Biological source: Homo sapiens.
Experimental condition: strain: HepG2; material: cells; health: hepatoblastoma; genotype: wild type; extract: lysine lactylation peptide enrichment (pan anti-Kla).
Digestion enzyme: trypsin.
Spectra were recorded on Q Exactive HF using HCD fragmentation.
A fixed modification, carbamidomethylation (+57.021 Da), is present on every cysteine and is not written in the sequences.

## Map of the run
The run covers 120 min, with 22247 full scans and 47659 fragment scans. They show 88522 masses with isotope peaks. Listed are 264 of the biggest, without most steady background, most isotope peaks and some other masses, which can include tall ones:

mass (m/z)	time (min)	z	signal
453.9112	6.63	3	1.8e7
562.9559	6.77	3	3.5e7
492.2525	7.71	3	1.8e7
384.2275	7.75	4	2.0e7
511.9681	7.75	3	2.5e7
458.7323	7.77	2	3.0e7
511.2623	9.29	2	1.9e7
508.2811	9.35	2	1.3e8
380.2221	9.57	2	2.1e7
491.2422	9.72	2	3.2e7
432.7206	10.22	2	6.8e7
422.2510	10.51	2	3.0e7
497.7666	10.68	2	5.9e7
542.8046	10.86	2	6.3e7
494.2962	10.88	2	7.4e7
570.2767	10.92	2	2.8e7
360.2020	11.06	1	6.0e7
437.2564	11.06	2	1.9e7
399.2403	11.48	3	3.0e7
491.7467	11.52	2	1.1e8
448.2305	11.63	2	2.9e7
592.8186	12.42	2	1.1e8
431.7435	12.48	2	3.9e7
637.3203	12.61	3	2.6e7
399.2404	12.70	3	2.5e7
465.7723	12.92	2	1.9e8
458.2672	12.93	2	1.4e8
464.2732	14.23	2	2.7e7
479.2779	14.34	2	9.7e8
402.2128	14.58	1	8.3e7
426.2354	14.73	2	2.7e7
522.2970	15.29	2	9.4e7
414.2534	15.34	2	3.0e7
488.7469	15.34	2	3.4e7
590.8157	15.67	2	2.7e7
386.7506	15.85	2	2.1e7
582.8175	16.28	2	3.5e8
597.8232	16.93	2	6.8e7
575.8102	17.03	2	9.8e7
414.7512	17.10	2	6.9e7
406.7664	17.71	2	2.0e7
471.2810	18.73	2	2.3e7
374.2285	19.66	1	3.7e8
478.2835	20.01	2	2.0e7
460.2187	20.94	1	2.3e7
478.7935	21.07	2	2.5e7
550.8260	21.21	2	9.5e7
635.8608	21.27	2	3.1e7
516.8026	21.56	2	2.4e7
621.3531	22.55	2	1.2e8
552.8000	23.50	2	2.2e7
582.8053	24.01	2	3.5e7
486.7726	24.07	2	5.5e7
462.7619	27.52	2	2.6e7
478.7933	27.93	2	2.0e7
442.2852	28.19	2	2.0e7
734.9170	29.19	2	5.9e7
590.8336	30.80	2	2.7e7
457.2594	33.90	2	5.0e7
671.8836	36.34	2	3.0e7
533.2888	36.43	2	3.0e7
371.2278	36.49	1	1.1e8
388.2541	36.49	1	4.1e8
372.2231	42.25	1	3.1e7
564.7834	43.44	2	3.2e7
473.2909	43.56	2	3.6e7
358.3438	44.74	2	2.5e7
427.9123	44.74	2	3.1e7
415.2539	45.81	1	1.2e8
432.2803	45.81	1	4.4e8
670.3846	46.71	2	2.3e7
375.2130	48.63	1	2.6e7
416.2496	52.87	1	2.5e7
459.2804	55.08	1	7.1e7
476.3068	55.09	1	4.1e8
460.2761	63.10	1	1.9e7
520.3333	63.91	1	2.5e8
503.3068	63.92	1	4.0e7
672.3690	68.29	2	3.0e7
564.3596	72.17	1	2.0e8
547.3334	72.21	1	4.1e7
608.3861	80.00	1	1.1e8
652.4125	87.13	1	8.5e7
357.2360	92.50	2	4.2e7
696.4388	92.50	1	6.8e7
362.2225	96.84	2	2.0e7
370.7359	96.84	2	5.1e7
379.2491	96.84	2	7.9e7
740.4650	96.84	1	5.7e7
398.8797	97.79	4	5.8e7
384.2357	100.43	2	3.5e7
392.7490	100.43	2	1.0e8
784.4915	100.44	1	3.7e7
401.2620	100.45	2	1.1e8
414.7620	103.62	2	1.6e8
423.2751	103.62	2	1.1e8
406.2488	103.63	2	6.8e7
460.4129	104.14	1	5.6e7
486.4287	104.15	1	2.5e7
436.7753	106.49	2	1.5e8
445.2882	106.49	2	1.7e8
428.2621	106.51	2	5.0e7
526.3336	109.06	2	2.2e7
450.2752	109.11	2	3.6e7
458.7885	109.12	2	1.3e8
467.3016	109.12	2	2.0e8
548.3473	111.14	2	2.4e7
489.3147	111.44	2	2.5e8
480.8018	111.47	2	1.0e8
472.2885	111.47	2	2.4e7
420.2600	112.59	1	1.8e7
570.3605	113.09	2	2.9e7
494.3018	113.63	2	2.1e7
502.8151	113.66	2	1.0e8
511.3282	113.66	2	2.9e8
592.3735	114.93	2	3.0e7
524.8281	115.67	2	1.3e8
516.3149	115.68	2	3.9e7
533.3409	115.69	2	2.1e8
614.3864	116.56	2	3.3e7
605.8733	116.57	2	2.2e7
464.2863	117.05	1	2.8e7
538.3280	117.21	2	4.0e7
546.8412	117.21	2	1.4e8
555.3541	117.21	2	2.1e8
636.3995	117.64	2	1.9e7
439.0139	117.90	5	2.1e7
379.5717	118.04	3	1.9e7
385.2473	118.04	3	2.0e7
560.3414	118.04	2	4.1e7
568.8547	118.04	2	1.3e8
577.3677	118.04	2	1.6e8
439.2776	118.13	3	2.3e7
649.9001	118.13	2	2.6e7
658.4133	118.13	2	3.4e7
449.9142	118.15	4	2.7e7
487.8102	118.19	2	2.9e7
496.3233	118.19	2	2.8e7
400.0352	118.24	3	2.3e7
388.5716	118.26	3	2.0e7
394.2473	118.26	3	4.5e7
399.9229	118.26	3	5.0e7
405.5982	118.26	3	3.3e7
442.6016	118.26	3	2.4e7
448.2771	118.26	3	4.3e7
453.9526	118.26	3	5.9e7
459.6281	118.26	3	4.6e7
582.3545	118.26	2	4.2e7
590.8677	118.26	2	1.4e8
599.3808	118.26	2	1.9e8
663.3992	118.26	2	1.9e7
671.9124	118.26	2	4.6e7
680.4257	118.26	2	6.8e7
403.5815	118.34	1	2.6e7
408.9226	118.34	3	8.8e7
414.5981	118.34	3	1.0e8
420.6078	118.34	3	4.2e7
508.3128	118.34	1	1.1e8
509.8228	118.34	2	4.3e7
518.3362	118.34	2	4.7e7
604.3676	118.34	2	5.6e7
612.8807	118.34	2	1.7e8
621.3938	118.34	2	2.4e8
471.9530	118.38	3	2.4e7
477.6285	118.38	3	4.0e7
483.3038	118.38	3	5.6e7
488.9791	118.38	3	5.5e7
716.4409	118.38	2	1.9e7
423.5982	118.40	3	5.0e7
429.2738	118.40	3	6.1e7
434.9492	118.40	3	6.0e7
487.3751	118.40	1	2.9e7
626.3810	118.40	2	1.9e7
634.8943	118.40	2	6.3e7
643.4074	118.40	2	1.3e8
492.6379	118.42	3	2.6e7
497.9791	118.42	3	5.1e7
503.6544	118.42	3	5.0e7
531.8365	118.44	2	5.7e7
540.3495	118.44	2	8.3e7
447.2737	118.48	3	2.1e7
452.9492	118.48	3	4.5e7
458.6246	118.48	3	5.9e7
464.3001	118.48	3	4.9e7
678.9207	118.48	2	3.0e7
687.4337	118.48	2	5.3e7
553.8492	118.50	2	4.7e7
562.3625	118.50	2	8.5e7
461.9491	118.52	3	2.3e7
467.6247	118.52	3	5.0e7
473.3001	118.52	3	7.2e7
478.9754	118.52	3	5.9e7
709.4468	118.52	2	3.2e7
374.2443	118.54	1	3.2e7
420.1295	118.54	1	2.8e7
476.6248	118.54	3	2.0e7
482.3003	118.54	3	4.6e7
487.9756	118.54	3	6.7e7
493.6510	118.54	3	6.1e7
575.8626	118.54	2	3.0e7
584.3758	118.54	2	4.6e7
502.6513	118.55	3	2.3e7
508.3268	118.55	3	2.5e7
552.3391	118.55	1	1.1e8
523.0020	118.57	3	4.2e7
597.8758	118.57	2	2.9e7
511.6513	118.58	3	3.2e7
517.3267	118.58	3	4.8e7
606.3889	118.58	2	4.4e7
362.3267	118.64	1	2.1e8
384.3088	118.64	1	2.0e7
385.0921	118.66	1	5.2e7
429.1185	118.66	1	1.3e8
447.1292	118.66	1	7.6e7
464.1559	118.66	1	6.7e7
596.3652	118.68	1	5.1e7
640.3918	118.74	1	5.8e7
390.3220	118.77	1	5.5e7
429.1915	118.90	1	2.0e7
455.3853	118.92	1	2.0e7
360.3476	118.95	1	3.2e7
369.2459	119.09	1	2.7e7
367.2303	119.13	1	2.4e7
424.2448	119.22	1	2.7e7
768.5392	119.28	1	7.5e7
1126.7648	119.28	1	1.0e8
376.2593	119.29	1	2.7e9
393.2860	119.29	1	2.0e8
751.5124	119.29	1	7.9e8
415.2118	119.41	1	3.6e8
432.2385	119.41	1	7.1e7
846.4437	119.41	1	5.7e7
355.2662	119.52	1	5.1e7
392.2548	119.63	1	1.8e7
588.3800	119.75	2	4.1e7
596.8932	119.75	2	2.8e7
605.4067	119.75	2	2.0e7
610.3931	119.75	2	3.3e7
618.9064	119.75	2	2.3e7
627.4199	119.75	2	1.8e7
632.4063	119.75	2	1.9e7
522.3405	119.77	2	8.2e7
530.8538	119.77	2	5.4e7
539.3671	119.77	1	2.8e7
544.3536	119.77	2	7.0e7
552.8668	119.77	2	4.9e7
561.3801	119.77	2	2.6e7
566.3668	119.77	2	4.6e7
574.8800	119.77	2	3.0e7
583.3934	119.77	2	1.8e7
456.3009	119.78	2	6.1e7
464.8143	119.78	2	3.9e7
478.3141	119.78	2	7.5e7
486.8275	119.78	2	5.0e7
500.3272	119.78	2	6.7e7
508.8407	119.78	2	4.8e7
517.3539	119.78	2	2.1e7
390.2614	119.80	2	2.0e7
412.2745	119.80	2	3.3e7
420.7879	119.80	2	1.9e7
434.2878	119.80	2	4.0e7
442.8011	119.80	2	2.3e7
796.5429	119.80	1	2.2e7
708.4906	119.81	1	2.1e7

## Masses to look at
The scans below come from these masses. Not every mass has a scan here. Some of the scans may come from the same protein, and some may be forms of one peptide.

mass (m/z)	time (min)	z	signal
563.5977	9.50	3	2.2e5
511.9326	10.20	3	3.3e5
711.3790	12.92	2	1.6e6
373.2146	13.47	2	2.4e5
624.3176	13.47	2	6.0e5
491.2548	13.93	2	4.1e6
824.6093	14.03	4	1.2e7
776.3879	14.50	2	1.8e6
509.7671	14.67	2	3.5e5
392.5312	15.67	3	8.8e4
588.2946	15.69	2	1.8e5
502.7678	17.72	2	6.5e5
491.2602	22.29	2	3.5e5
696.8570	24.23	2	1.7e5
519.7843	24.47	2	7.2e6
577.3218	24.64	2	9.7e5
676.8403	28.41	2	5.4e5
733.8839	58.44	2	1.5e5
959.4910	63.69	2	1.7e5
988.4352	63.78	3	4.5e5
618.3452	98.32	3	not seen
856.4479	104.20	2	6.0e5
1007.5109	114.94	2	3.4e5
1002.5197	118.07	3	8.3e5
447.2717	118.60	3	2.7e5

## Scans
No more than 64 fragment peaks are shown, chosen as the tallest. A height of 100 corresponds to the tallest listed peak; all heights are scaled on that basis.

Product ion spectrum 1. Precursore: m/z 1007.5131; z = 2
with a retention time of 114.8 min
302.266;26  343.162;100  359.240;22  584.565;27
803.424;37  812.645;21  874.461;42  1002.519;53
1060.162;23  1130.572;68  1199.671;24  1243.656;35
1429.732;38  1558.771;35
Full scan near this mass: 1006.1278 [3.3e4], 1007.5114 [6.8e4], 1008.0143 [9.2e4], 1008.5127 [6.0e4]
Leading candidate: LNDLEDALQQAK(+72.02)EDLAR
How sure: 0.90
Competing matches: n/a
Source protein: Keratin, type II cytoskeletal 1 (KRT1, P04264) (or a close relative), a common contaminant
Identified fragments:
b3 343.16
y3 359.24
y6 803.42
y7 874.46
y8 1002.52
y9 1130.57
y10 1243.66
y12 1429.73
y13 1558.77

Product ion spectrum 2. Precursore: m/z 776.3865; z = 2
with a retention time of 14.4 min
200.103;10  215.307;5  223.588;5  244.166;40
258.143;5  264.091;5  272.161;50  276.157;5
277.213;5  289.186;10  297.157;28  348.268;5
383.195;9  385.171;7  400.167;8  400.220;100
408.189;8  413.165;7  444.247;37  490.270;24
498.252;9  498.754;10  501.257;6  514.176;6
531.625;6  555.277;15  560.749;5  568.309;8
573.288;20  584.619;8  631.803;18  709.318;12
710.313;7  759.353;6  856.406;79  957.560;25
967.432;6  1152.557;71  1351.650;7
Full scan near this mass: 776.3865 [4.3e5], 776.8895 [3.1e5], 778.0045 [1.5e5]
Leading candidate: K(+72.02)AQPAQPADEPAEK
How sure: 0.90
Competing matches: n/a
Source protein: Proteasome subunit alpha type-1 (PSMA1, P25786)
Identified fragments:
int(AQ) 200.10
a2 244.17
y2-H2O 258.14
b2 272.16
y2 276.16
int(AQP) 297.16
b3-NH3 383.20
b3 400.22
int(PADE) 413.17
y4 444.25
y5-H2O 555.28
b5 568.31
y5 573.29
y12-H2O++ 631.80
y7 759.35
y8 856.41
y9-NH3 967.43
y11 1152.56
y13 1351.65

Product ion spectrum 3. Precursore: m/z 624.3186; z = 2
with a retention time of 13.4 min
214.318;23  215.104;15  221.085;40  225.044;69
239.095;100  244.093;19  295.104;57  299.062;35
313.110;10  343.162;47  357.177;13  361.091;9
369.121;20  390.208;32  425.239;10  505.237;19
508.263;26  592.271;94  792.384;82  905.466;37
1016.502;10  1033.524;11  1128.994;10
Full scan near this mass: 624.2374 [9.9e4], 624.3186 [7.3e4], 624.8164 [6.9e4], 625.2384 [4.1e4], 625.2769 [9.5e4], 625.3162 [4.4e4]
Leading candidate: VDQLK(+72.02)SDQSR
How sure: 0.90
Competing matches: n/a
Source protein: Keratin, type II cytoskeletal 1 (KRT1, P04264) (or a close relative), a common contaminant
Identified fragments:
b2 215.10
int(DQ) 244.09
b3 343.16
int(DQL) 357.18
y3 390.21
y4 505.24
y8-H2O++ 508.26
y5 592.27
y6 792.38
y7 905.47
y8-NH3 1016.50
y8 1033.52

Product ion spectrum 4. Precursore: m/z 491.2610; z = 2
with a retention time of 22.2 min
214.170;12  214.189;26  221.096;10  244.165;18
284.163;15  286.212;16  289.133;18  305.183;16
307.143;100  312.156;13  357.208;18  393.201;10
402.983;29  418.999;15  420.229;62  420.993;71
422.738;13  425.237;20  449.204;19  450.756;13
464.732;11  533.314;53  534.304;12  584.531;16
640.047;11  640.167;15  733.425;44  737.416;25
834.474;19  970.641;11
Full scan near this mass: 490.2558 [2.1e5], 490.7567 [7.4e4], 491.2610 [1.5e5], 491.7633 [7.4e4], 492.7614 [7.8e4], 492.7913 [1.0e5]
Leading candidate: M(+15.99)TK(+72.02)ILCK
How sure: 0.90
Competing matches: n/a
Source protein: Chimeric ERCC6-PGBD3 protein (ERCC6, P0DP91) (or a close relative)
Identified fragments:
a2 221.10
y2-H2O 289.13
y2 307.14
y3 420.23
b3 449.20
y4 533.31
y5 733.43
y6 834.47

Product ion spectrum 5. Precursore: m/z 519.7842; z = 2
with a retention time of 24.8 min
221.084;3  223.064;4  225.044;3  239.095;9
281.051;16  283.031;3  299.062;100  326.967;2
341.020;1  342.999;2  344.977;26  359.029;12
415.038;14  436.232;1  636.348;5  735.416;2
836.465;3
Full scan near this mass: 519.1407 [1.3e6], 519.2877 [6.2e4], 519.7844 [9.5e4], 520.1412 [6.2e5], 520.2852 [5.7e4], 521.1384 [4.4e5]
Leading candidate: TTTVK(+72.02)FNR
How sure: 0.40
Competing matches: n/a
Source protein: Programmed cell death protein 5 (PDCD5, O14737), if the peptide is right
Identified fragments:
y3 436.23
y4 636.35
y5 735.42
y6 836.47

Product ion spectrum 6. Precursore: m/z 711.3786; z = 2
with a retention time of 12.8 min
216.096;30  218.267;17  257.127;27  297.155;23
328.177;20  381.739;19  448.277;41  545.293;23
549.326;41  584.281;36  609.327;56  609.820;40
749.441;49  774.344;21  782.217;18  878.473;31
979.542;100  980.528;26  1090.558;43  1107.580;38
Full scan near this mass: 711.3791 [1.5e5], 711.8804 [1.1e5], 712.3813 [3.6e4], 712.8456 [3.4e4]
Leading candidate: VSQQTEK(+72.02)TTTVK
How sure: 0.90
Competing matches: n/a
Source protein: Programmed cell death protein 5 (PDCD5, O14737)
Identified fragments:
int(SQ) 216.10
int(QQ) 257.13
b3-H2O 297.16
y4 448.28
y9-H2O++ 545.29
y5 549.33
y10-H2O++ 609.33
y10-NH3++ 609.82
y6 749.44
y7 878.47
y8 979.54
y9-NH3 1090.56
y9 1107.58

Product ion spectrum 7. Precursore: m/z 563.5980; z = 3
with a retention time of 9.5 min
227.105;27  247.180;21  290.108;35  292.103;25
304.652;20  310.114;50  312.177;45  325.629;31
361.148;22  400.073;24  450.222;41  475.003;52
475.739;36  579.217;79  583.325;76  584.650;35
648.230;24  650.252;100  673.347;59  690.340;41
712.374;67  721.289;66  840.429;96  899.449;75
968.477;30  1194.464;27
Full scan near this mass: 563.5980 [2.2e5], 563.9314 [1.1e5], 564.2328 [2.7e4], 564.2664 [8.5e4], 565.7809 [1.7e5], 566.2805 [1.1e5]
Leading candidate: HGDPGDAAQQEAK(+72.02)HR
How sure: 0.90
Competing matches: n/a
Source protein: Programmed cell death protein 5 (PDCD5, O14737)
Identified fragments:
b6++ 290.11
b3-H2O 292.10
b3 310.11
y2 312.18
b7++ 325.63
b8++ 361.15
y7-H2O++ 475.74
b6 579.22
y4 583.33
b7 650.25
y12++ 690.34
y5 712.37
b8 721.29
y6 840.43
y7 968.48

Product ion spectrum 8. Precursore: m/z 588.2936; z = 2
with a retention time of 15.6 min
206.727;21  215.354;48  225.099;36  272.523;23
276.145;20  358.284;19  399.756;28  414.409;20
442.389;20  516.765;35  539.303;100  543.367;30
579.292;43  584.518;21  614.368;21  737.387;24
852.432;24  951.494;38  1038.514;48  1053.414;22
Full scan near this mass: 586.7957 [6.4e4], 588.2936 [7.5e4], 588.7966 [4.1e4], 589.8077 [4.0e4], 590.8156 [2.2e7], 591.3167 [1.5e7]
Leading candidate: HSVDFK(+72.02)QSR
How sure: 0.90
Competing matches: n/a
Source protein: Transcription factor ETV6 (ETV6, P41212)
Identified fragments:
b2 225.10
prec-H2O++ 579.29
y5 737.39
y6 852.43
y7 951.49
y8 1038.51

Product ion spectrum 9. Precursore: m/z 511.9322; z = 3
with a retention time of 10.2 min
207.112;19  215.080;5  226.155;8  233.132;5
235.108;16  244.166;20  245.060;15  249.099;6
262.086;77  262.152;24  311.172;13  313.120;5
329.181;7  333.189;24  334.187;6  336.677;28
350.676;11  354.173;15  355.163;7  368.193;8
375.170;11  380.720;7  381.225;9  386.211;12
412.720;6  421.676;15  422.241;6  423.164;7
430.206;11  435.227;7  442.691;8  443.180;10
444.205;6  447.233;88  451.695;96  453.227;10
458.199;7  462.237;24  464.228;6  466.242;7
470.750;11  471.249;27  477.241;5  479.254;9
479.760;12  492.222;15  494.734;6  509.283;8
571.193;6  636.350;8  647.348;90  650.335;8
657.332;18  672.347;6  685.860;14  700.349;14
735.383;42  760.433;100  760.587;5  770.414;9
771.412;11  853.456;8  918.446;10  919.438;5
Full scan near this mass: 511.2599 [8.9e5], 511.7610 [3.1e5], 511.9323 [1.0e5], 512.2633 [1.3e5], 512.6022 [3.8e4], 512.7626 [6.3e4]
Leading candidate: YAK(+72.02)QHVPEQHPK
How sure: 0.75
Competing matches: n/a
Source protein: Protein unc-45 homolog A (UNC45A, Q9H3U1), if the peptide is right
Identified fragments:
a2 207.11
y2-H2O 226.16
b2 235.11
y2 244.17
b5++ 350.68
y6++ 368.19
y3 381.23
b3 435.23
y4 509.28
y10++ 650.34
a5 672.35
y11++ 685.86
b5 700.35
y6 735.38

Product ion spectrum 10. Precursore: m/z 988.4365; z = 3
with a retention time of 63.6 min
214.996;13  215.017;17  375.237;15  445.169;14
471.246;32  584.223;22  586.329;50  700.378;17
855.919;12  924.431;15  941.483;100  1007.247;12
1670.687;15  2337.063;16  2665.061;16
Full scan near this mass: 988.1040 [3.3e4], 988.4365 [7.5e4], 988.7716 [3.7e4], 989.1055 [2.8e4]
Leading candidate: NDQDTWDYTNPNLSGQGDPGSNPNK(+72.02)R picked at isotope +1
How sure: 0.35
Competing matches: n/a
Source protein: Heterogeneous nuclear ribonucleoprotein L (HNRNPL, P14866), if the peptide is right
Identified fragments:
y2 375.24
y8++ 471.25
y4 586.33
y5 700.38
y8 941.48

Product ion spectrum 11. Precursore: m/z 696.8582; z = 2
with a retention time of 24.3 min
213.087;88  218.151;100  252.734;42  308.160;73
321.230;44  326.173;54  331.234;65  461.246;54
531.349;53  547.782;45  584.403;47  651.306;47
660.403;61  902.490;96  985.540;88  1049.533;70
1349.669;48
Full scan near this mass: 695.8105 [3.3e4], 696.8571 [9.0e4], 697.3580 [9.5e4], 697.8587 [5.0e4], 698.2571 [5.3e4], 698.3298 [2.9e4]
Leading candidate: ETIM(+15.99)NQEK(+72.02)LAK
How sure: 0.90
Competing matches: n/a
Source protein: Transcription factor BTF3 (BTF3, P20290)
Identified fragments:
b2-H2O 213.09
y2 218.15
b3-H2O 326.17
y3 331.23
y4 531.35
y5 660.40
y7 902.49
y8-CH4SO 985.54
y8 1049.53

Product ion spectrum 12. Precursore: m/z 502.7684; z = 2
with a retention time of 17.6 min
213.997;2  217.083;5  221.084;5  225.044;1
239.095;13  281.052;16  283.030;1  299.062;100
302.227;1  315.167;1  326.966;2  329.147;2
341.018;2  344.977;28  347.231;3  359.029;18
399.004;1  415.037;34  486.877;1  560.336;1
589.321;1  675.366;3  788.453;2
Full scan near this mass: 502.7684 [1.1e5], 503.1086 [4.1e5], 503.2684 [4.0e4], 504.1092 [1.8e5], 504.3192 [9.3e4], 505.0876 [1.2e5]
Leading candidate: SEIDNVK(+72.02)K
How sure: 0.35
Competing matches: n/a
Source protein: Keratin, type II cytoskeletal 1 (KRT1, P04264) (or a close relative), a common contaminant, if the peptide is right
Identified fragments:
b2 217.08
y2 347.23
y4 560.34
y5 675.37
y6 788.45

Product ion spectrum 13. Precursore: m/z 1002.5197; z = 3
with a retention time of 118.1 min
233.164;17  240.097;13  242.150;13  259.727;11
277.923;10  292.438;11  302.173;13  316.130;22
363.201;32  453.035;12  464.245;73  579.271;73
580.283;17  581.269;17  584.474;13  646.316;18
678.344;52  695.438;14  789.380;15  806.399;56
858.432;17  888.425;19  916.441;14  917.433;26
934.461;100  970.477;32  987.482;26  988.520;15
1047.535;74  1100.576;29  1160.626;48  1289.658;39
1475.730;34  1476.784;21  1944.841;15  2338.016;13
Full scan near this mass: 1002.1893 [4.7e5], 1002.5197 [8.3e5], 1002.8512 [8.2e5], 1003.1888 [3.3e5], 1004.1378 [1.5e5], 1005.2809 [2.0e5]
Leading candidate: FLEQQNQVLQTK(+72.02)WELLQQVDTSTR picked at isotope +1
How sure: 0.90
Competing matches: n/a
Source protein: Keratin, type II cytoskeletal 1 (KRT1, P04264) (or a close relative), a common contaminant
Identified fragments:
a2 233.16
int(LQ) 242.15
int(WE) 316.13
y3 363.20
y4 464.25
y5 579.27
b5 646.32
y6 678.34
y7-NH3 789.38
y7 806.40
b13++ 858.43
b7 888.43
y8-H2O 916.44
y8-NH3 917.43
y8 934.46
b8-NH3 970.48
b8 987.48
y9 1047.54
b9 1100.58
y10 1160.63
y11 1289.66
y12 1475.73

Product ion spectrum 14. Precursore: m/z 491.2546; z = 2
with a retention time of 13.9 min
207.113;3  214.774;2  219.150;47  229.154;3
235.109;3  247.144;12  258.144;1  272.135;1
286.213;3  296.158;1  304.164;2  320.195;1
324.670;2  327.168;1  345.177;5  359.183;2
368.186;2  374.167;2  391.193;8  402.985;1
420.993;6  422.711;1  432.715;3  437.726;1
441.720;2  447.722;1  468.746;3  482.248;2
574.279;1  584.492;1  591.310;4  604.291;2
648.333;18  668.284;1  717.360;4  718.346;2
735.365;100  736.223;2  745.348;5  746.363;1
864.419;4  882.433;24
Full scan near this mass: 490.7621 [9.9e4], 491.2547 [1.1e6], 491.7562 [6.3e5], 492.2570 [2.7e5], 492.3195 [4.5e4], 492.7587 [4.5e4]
Leading candidate: VFSGK(+72.02)SER
How sure: 0.90
Competing matches: n/a
Source protein: Heterogeneous nuclear ribonucleoprotein L (HNRNPL, P14866)
Identified fragments:
int(FS-CO) 207.11
a2 219.15
int(FS) 235.11
b2 247.14
int(GK(+72.02)) 258.14
b5++ 296.16
y2 304.16
y5++ 324.67
int(SGK(+72.02)-H2O) 327.17
int(SGK(+72.02)) 345.18
y6-H2O++ 359.18
y6++ 368.19
y3-NH3 374.17
b4 391.19
y7-H2O++ 432.72
y7++ 441.72
prec-H2O++ 482.25
b5 591.31
y5 648.33
y6-H2O 717.36
y6 735.37
y7-H2O 864.42
y7 882.43

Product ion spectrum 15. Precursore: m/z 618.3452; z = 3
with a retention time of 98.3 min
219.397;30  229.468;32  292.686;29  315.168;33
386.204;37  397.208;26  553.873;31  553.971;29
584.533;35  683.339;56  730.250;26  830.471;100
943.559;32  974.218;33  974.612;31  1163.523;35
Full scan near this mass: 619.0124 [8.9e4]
Leading candidate: NK(+72.02)APAEVQITAEQLLR
How sure: 0.40
Competing matches: n/a
Source protein: Crooked neck-like protein 1 (CRNKL1, Q9BZJ0), if the peptide is right
Identified fragments:
b2 315.17
b3 386.20
int(PAEV) 397.21
b6 683.34
y7 830.47
y8 943.56

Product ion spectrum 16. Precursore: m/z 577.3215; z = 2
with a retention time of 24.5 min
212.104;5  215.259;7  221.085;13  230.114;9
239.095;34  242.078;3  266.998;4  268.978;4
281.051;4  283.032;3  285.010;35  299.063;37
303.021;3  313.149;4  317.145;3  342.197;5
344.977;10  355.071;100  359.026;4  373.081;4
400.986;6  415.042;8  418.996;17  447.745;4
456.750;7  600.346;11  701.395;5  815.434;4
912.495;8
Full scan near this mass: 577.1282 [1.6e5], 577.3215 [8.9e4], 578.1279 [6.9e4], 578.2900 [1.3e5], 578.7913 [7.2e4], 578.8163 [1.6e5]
Leading candidate: GLAPNTPGK(+72.02)AR
How sure: 0.35
Competing matches: n/a
Source protein: Protein regulator of cytokinesis 1 (PRC1, O43663), if the peptide is right
Identified fragments:
y6-H2O++ 342.20
y8-H2O++ 447.75
y8++ 456.75
y5 600.35
y6 701.40
y7 815.43
y8 912.50

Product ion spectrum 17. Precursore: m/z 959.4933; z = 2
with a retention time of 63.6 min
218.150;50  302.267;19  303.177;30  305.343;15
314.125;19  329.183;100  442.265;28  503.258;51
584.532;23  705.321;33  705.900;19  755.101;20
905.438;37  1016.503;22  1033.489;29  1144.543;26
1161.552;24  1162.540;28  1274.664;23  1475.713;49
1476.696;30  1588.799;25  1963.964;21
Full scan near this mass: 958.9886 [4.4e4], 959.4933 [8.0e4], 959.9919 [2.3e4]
Leading candidate: K(+72.02)QISNLQQSISDAEQR picked at isotope +1
How sure: 0.90
Competing matches: n/a
Source protein: Keratin, type II cytoskeletal 1 (KRT1, P04264) (or a close relative), a common contaminant
Identified fragments:
y2 303.18
b2 329.18
b3 442.27
y4 503.26
y6 705.32
y8 905.44
y9 1033.49
y10 1161.55
y13 1475.71
y14 1588.80

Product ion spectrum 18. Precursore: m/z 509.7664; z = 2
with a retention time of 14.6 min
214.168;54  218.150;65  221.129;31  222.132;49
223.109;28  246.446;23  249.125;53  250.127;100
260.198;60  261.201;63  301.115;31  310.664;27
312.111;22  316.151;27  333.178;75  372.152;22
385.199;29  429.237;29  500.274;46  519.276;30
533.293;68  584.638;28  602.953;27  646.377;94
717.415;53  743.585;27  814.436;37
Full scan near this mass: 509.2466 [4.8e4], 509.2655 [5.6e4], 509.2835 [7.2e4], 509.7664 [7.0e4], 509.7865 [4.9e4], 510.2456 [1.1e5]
Leading candidate: GENALK(+72.02)DAK picked at isotope +1
How sure: 0.90
Competing matches: n/a
Source protein: Keratin, type II cytoskeletal 1 (KRT1, P04264) (or a close relative), a common contaminant
Identified fragments:
y2 218.15
b3 301.12
y3-NH3 316.15
y3 333.18
b4 372.15
int(LK(+72.02)D) 429.24
int(ALK(+72.02)D) 500.27
y4 533.29
y5 646.38
y6 717.42
y7-NH3 814.44

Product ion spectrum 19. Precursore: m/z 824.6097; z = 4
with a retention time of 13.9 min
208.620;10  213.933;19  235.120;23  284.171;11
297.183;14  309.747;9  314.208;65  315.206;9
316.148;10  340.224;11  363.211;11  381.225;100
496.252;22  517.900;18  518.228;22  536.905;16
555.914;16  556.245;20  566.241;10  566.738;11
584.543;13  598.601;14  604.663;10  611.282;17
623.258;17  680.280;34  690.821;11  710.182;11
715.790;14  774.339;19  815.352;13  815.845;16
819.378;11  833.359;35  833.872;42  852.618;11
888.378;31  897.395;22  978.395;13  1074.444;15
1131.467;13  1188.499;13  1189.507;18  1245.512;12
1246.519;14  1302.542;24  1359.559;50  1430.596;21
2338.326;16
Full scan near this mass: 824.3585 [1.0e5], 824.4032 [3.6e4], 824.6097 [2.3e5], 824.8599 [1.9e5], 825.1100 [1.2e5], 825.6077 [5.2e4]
Leading candidate: LK(+72.02)TDNAGDQHGGGGGGGGGAGAAGGGGGGENYDDPHK picked at isotope +1
How sure: 0.90
Competing matches: n/a
Source protein: Heterogeneous nuclear ribonucleoprotein L (HNRNPL, P14866)
Identified fragments:
int(PH) 235.12
y2 284.17
b2-NH3 297.18
b2 314.21
y3 381.23
y4 496.25
b17+++ 517.90
b18+++ 536.91
b19+++ 555.91
b19+++ isotope 556.25
y10++ 566.24
y10++ isotope 566.74
b21+++ 598.60
y5 611.28
y12++ 623.26
y14++ 680.28
b14++ 690.82
y15++ 715.79
y6 774.34
y18++ 815.35
b19++ 833.36
y7 888.38
b21++ 897.40
y9 1074.44
y10 1131.47
y11 1188.50
y11 isotope 1189.51
y12 1245.51
y12 isotope 1246.52
y13 1302.54
y14 1359.56
y15 1430.60

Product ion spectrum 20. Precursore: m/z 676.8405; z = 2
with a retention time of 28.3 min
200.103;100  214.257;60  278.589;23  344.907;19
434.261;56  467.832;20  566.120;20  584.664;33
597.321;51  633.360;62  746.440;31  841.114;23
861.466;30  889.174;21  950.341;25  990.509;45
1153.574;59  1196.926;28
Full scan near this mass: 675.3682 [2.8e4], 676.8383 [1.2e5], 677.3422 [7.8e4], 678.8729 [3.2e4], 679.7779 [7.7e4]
Leading candidate: AQYEDIAQK(+72.02)SK
How sure: 0.85
Competing matches: n/a
Source protein: Keratin, type II cytoskeletal 1 (KRT1, P04264) (or a close relative), a common contaminant
Identified fragments:
b2 200.10
y3 434.26
y5 633.36
y6 746.44
y7 861.47
y8 990.51
y9 1153.57

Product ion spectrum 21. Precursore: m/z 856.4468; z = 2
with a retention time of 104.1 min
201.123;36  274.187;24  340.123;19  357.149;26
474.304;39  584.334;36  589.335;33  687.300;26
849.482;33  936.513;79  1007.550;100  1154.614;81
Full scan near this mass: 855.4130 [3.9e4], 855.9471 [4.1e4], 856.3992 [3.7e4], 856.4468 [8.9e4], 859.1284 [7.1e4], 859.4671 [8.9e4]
Leading candidate: SLNNQFASFIDK(+72.02)VR picked at isotope +1
How sure: 0.90
Competing matches: n/a
Source protein: Keratin, type II cytoskeletal 1 (KRT1, P04264) (or a close relative), a common contaminant
Identified fragments:
b2 201.12
y2 274.19
int(NNQ) 357.15
y3 474.30
y4 589.34
y6 849.48
y7 936.51
y8 1007.55
y9 1154.61

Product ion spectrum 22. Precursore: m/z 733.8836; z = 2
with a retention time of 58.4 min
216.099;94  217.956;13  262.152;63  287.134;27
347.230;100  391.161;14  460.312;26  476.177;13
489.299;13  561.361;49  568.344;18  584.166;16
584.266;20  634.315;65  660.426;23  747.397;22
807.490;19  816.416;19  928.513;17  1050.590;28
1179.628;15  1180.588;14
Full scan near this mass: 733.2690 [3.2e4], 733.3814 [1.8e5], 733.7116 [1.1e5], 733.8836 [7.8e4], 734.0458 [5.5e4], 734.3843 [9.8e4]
Leading candidate: TNAENEFVTIK(+72.02)K picked at isotope +1
How sure: 0.75
Competing matches: n/a
Source protein: Keratin, type II cytoskeletal 1 (KRT1, P04264) (or a close relative), a common contaminant, if the peptide is right
Identified fragments:
b2 216.10
b3 287.13
y2 347.23
int(NEF) 391.16
y3 460.31
y4 561.36
y5 660.43
y6 807.49
y8 1050.59
y9 1179.63

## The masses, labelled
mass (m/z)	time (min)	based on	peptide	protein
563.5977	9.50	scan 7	HGDPGDAAQQEAK(+72.02)HR	PDCD5
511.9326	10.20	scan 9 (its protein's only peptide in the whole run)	YAK(+72.02)QHVPEQHPK (uncertain)	UNC45A, if the peptide is right (rests on one peptide)
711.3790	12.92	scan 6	VSQQTEK(+72.02)TTTVK	PDCD5
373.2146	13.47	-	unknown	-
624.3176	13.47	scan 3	VDQLK(+72.02)SDQSR	KRT1 (or a close relative), a contaminant
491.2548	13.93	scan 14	VFSGK(+72.02)SER	HNRNPL
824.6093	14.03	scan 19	LK(+72.02)TDNAGDQHGGGGGGGGGAGAAGGGGGGENYDDPHK picked at isotope +1	HNRNPL
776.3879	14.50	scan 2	K(+72.02)AQPAQPADEPAEK	PSMA1
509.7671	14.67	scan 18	GENALK(+72.02)DAK picked at isotope +1	KRT1 (or a close relative), a contaminant
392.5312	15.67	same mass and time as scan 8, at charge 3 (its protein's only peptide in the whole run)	HSVDFK(+72.02)QSR	ETV6 (rests on one peptide)
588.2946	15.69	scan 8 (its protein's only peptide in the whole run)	HSVDFK(+72.02)QSR	ETV6 (rests on one peptide)
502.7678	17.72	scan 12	SEIDNVK(+72.02)K (only a guess)	KRT1 (or a close relative), a contaminant, if the peptide is right
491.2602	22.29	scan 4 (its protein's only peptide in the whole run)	M(+15.99)TK(+72.02)ILCK	ERCC6 (or a close relative) (rests on one peptide)
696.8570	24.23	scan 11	ETIM(+15.99)NQEK(+72.02)LAK	BTF3
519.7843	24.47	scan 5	TTTVK(+72.02)FNR (only a guess)	PDCD5, if the peptide is right
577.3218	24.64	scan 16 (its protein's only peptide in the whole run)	GLAPNTPGK(+72.02)AR (only a guess)	PRC1, if the peptide is right (rests on one peptide)
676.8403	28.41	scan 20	AQYEDIAQK(+72.02)SK	KRT1 (or a close relative), a contaminant
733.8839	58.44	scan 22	TNAENEFVTIK(+72.02)K picked at isotope +1 (uncertain)	KRT1 (or a close relative), a contaminant, if the peptide is right
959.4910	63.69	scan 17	K(+72.02)QISNLQQSISDAEQR picked at isotope +1	KRT1 (or a close relative), a contaminant
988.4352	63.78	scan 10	NDQDTWDYTNPNLSGQGDPGSNPNK(+72.02)R picked at isotope +1 (only a guess)	HNRNPL, if the peptide is right
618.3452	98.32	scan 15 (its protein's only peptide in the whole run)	NK(+72.02)APAEVQITAEQLLR (only a guess)	CRNKL1, if the peptide is right (rests on one peptide)
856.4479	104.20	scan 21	SLNNQFASFIDK(+72.02)VR picked at isotope +1	KRT1 (or a close relative), a contaminant
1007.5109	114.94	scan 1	LNDLEDALQQAK(+72.02)EDLAR	KRT1 (or a close relative), a contaminant
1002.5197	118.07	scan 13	FLEQQNQVLQTK(+72.02)WELLQQVDTSTR picked at isotope +1	KRT1 (or a close relative), a contaminant
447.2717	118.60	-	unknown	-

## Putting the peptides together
- Scans 1, 3, 13, 17, 18, 20 and 21: 7 peptides of Keratin, type II cytoskeletal 1 (KRT1, P04264), a common contaminant. These scans cover residues 186-223, 242-251, 356-366, 417-441 and 444-460 of its 644 residues. Scans 12 and 22 may belong here too.
- Scans 6 and 7: 2 peptides of Programmed cell death protein 5 (PDCD5, O14737). These scans cover residues 21-35 and 99-110 of its 125 residues. Scan 5 may belong here too.
- Scans 14 and 19: 2 peptides of Heterogeneous nuclear ribonucleoprotein L (HNRNPL, P14866). These scans cover residues 61-97 and 534-541 of its 589 residues. Scan 10 may belong here too.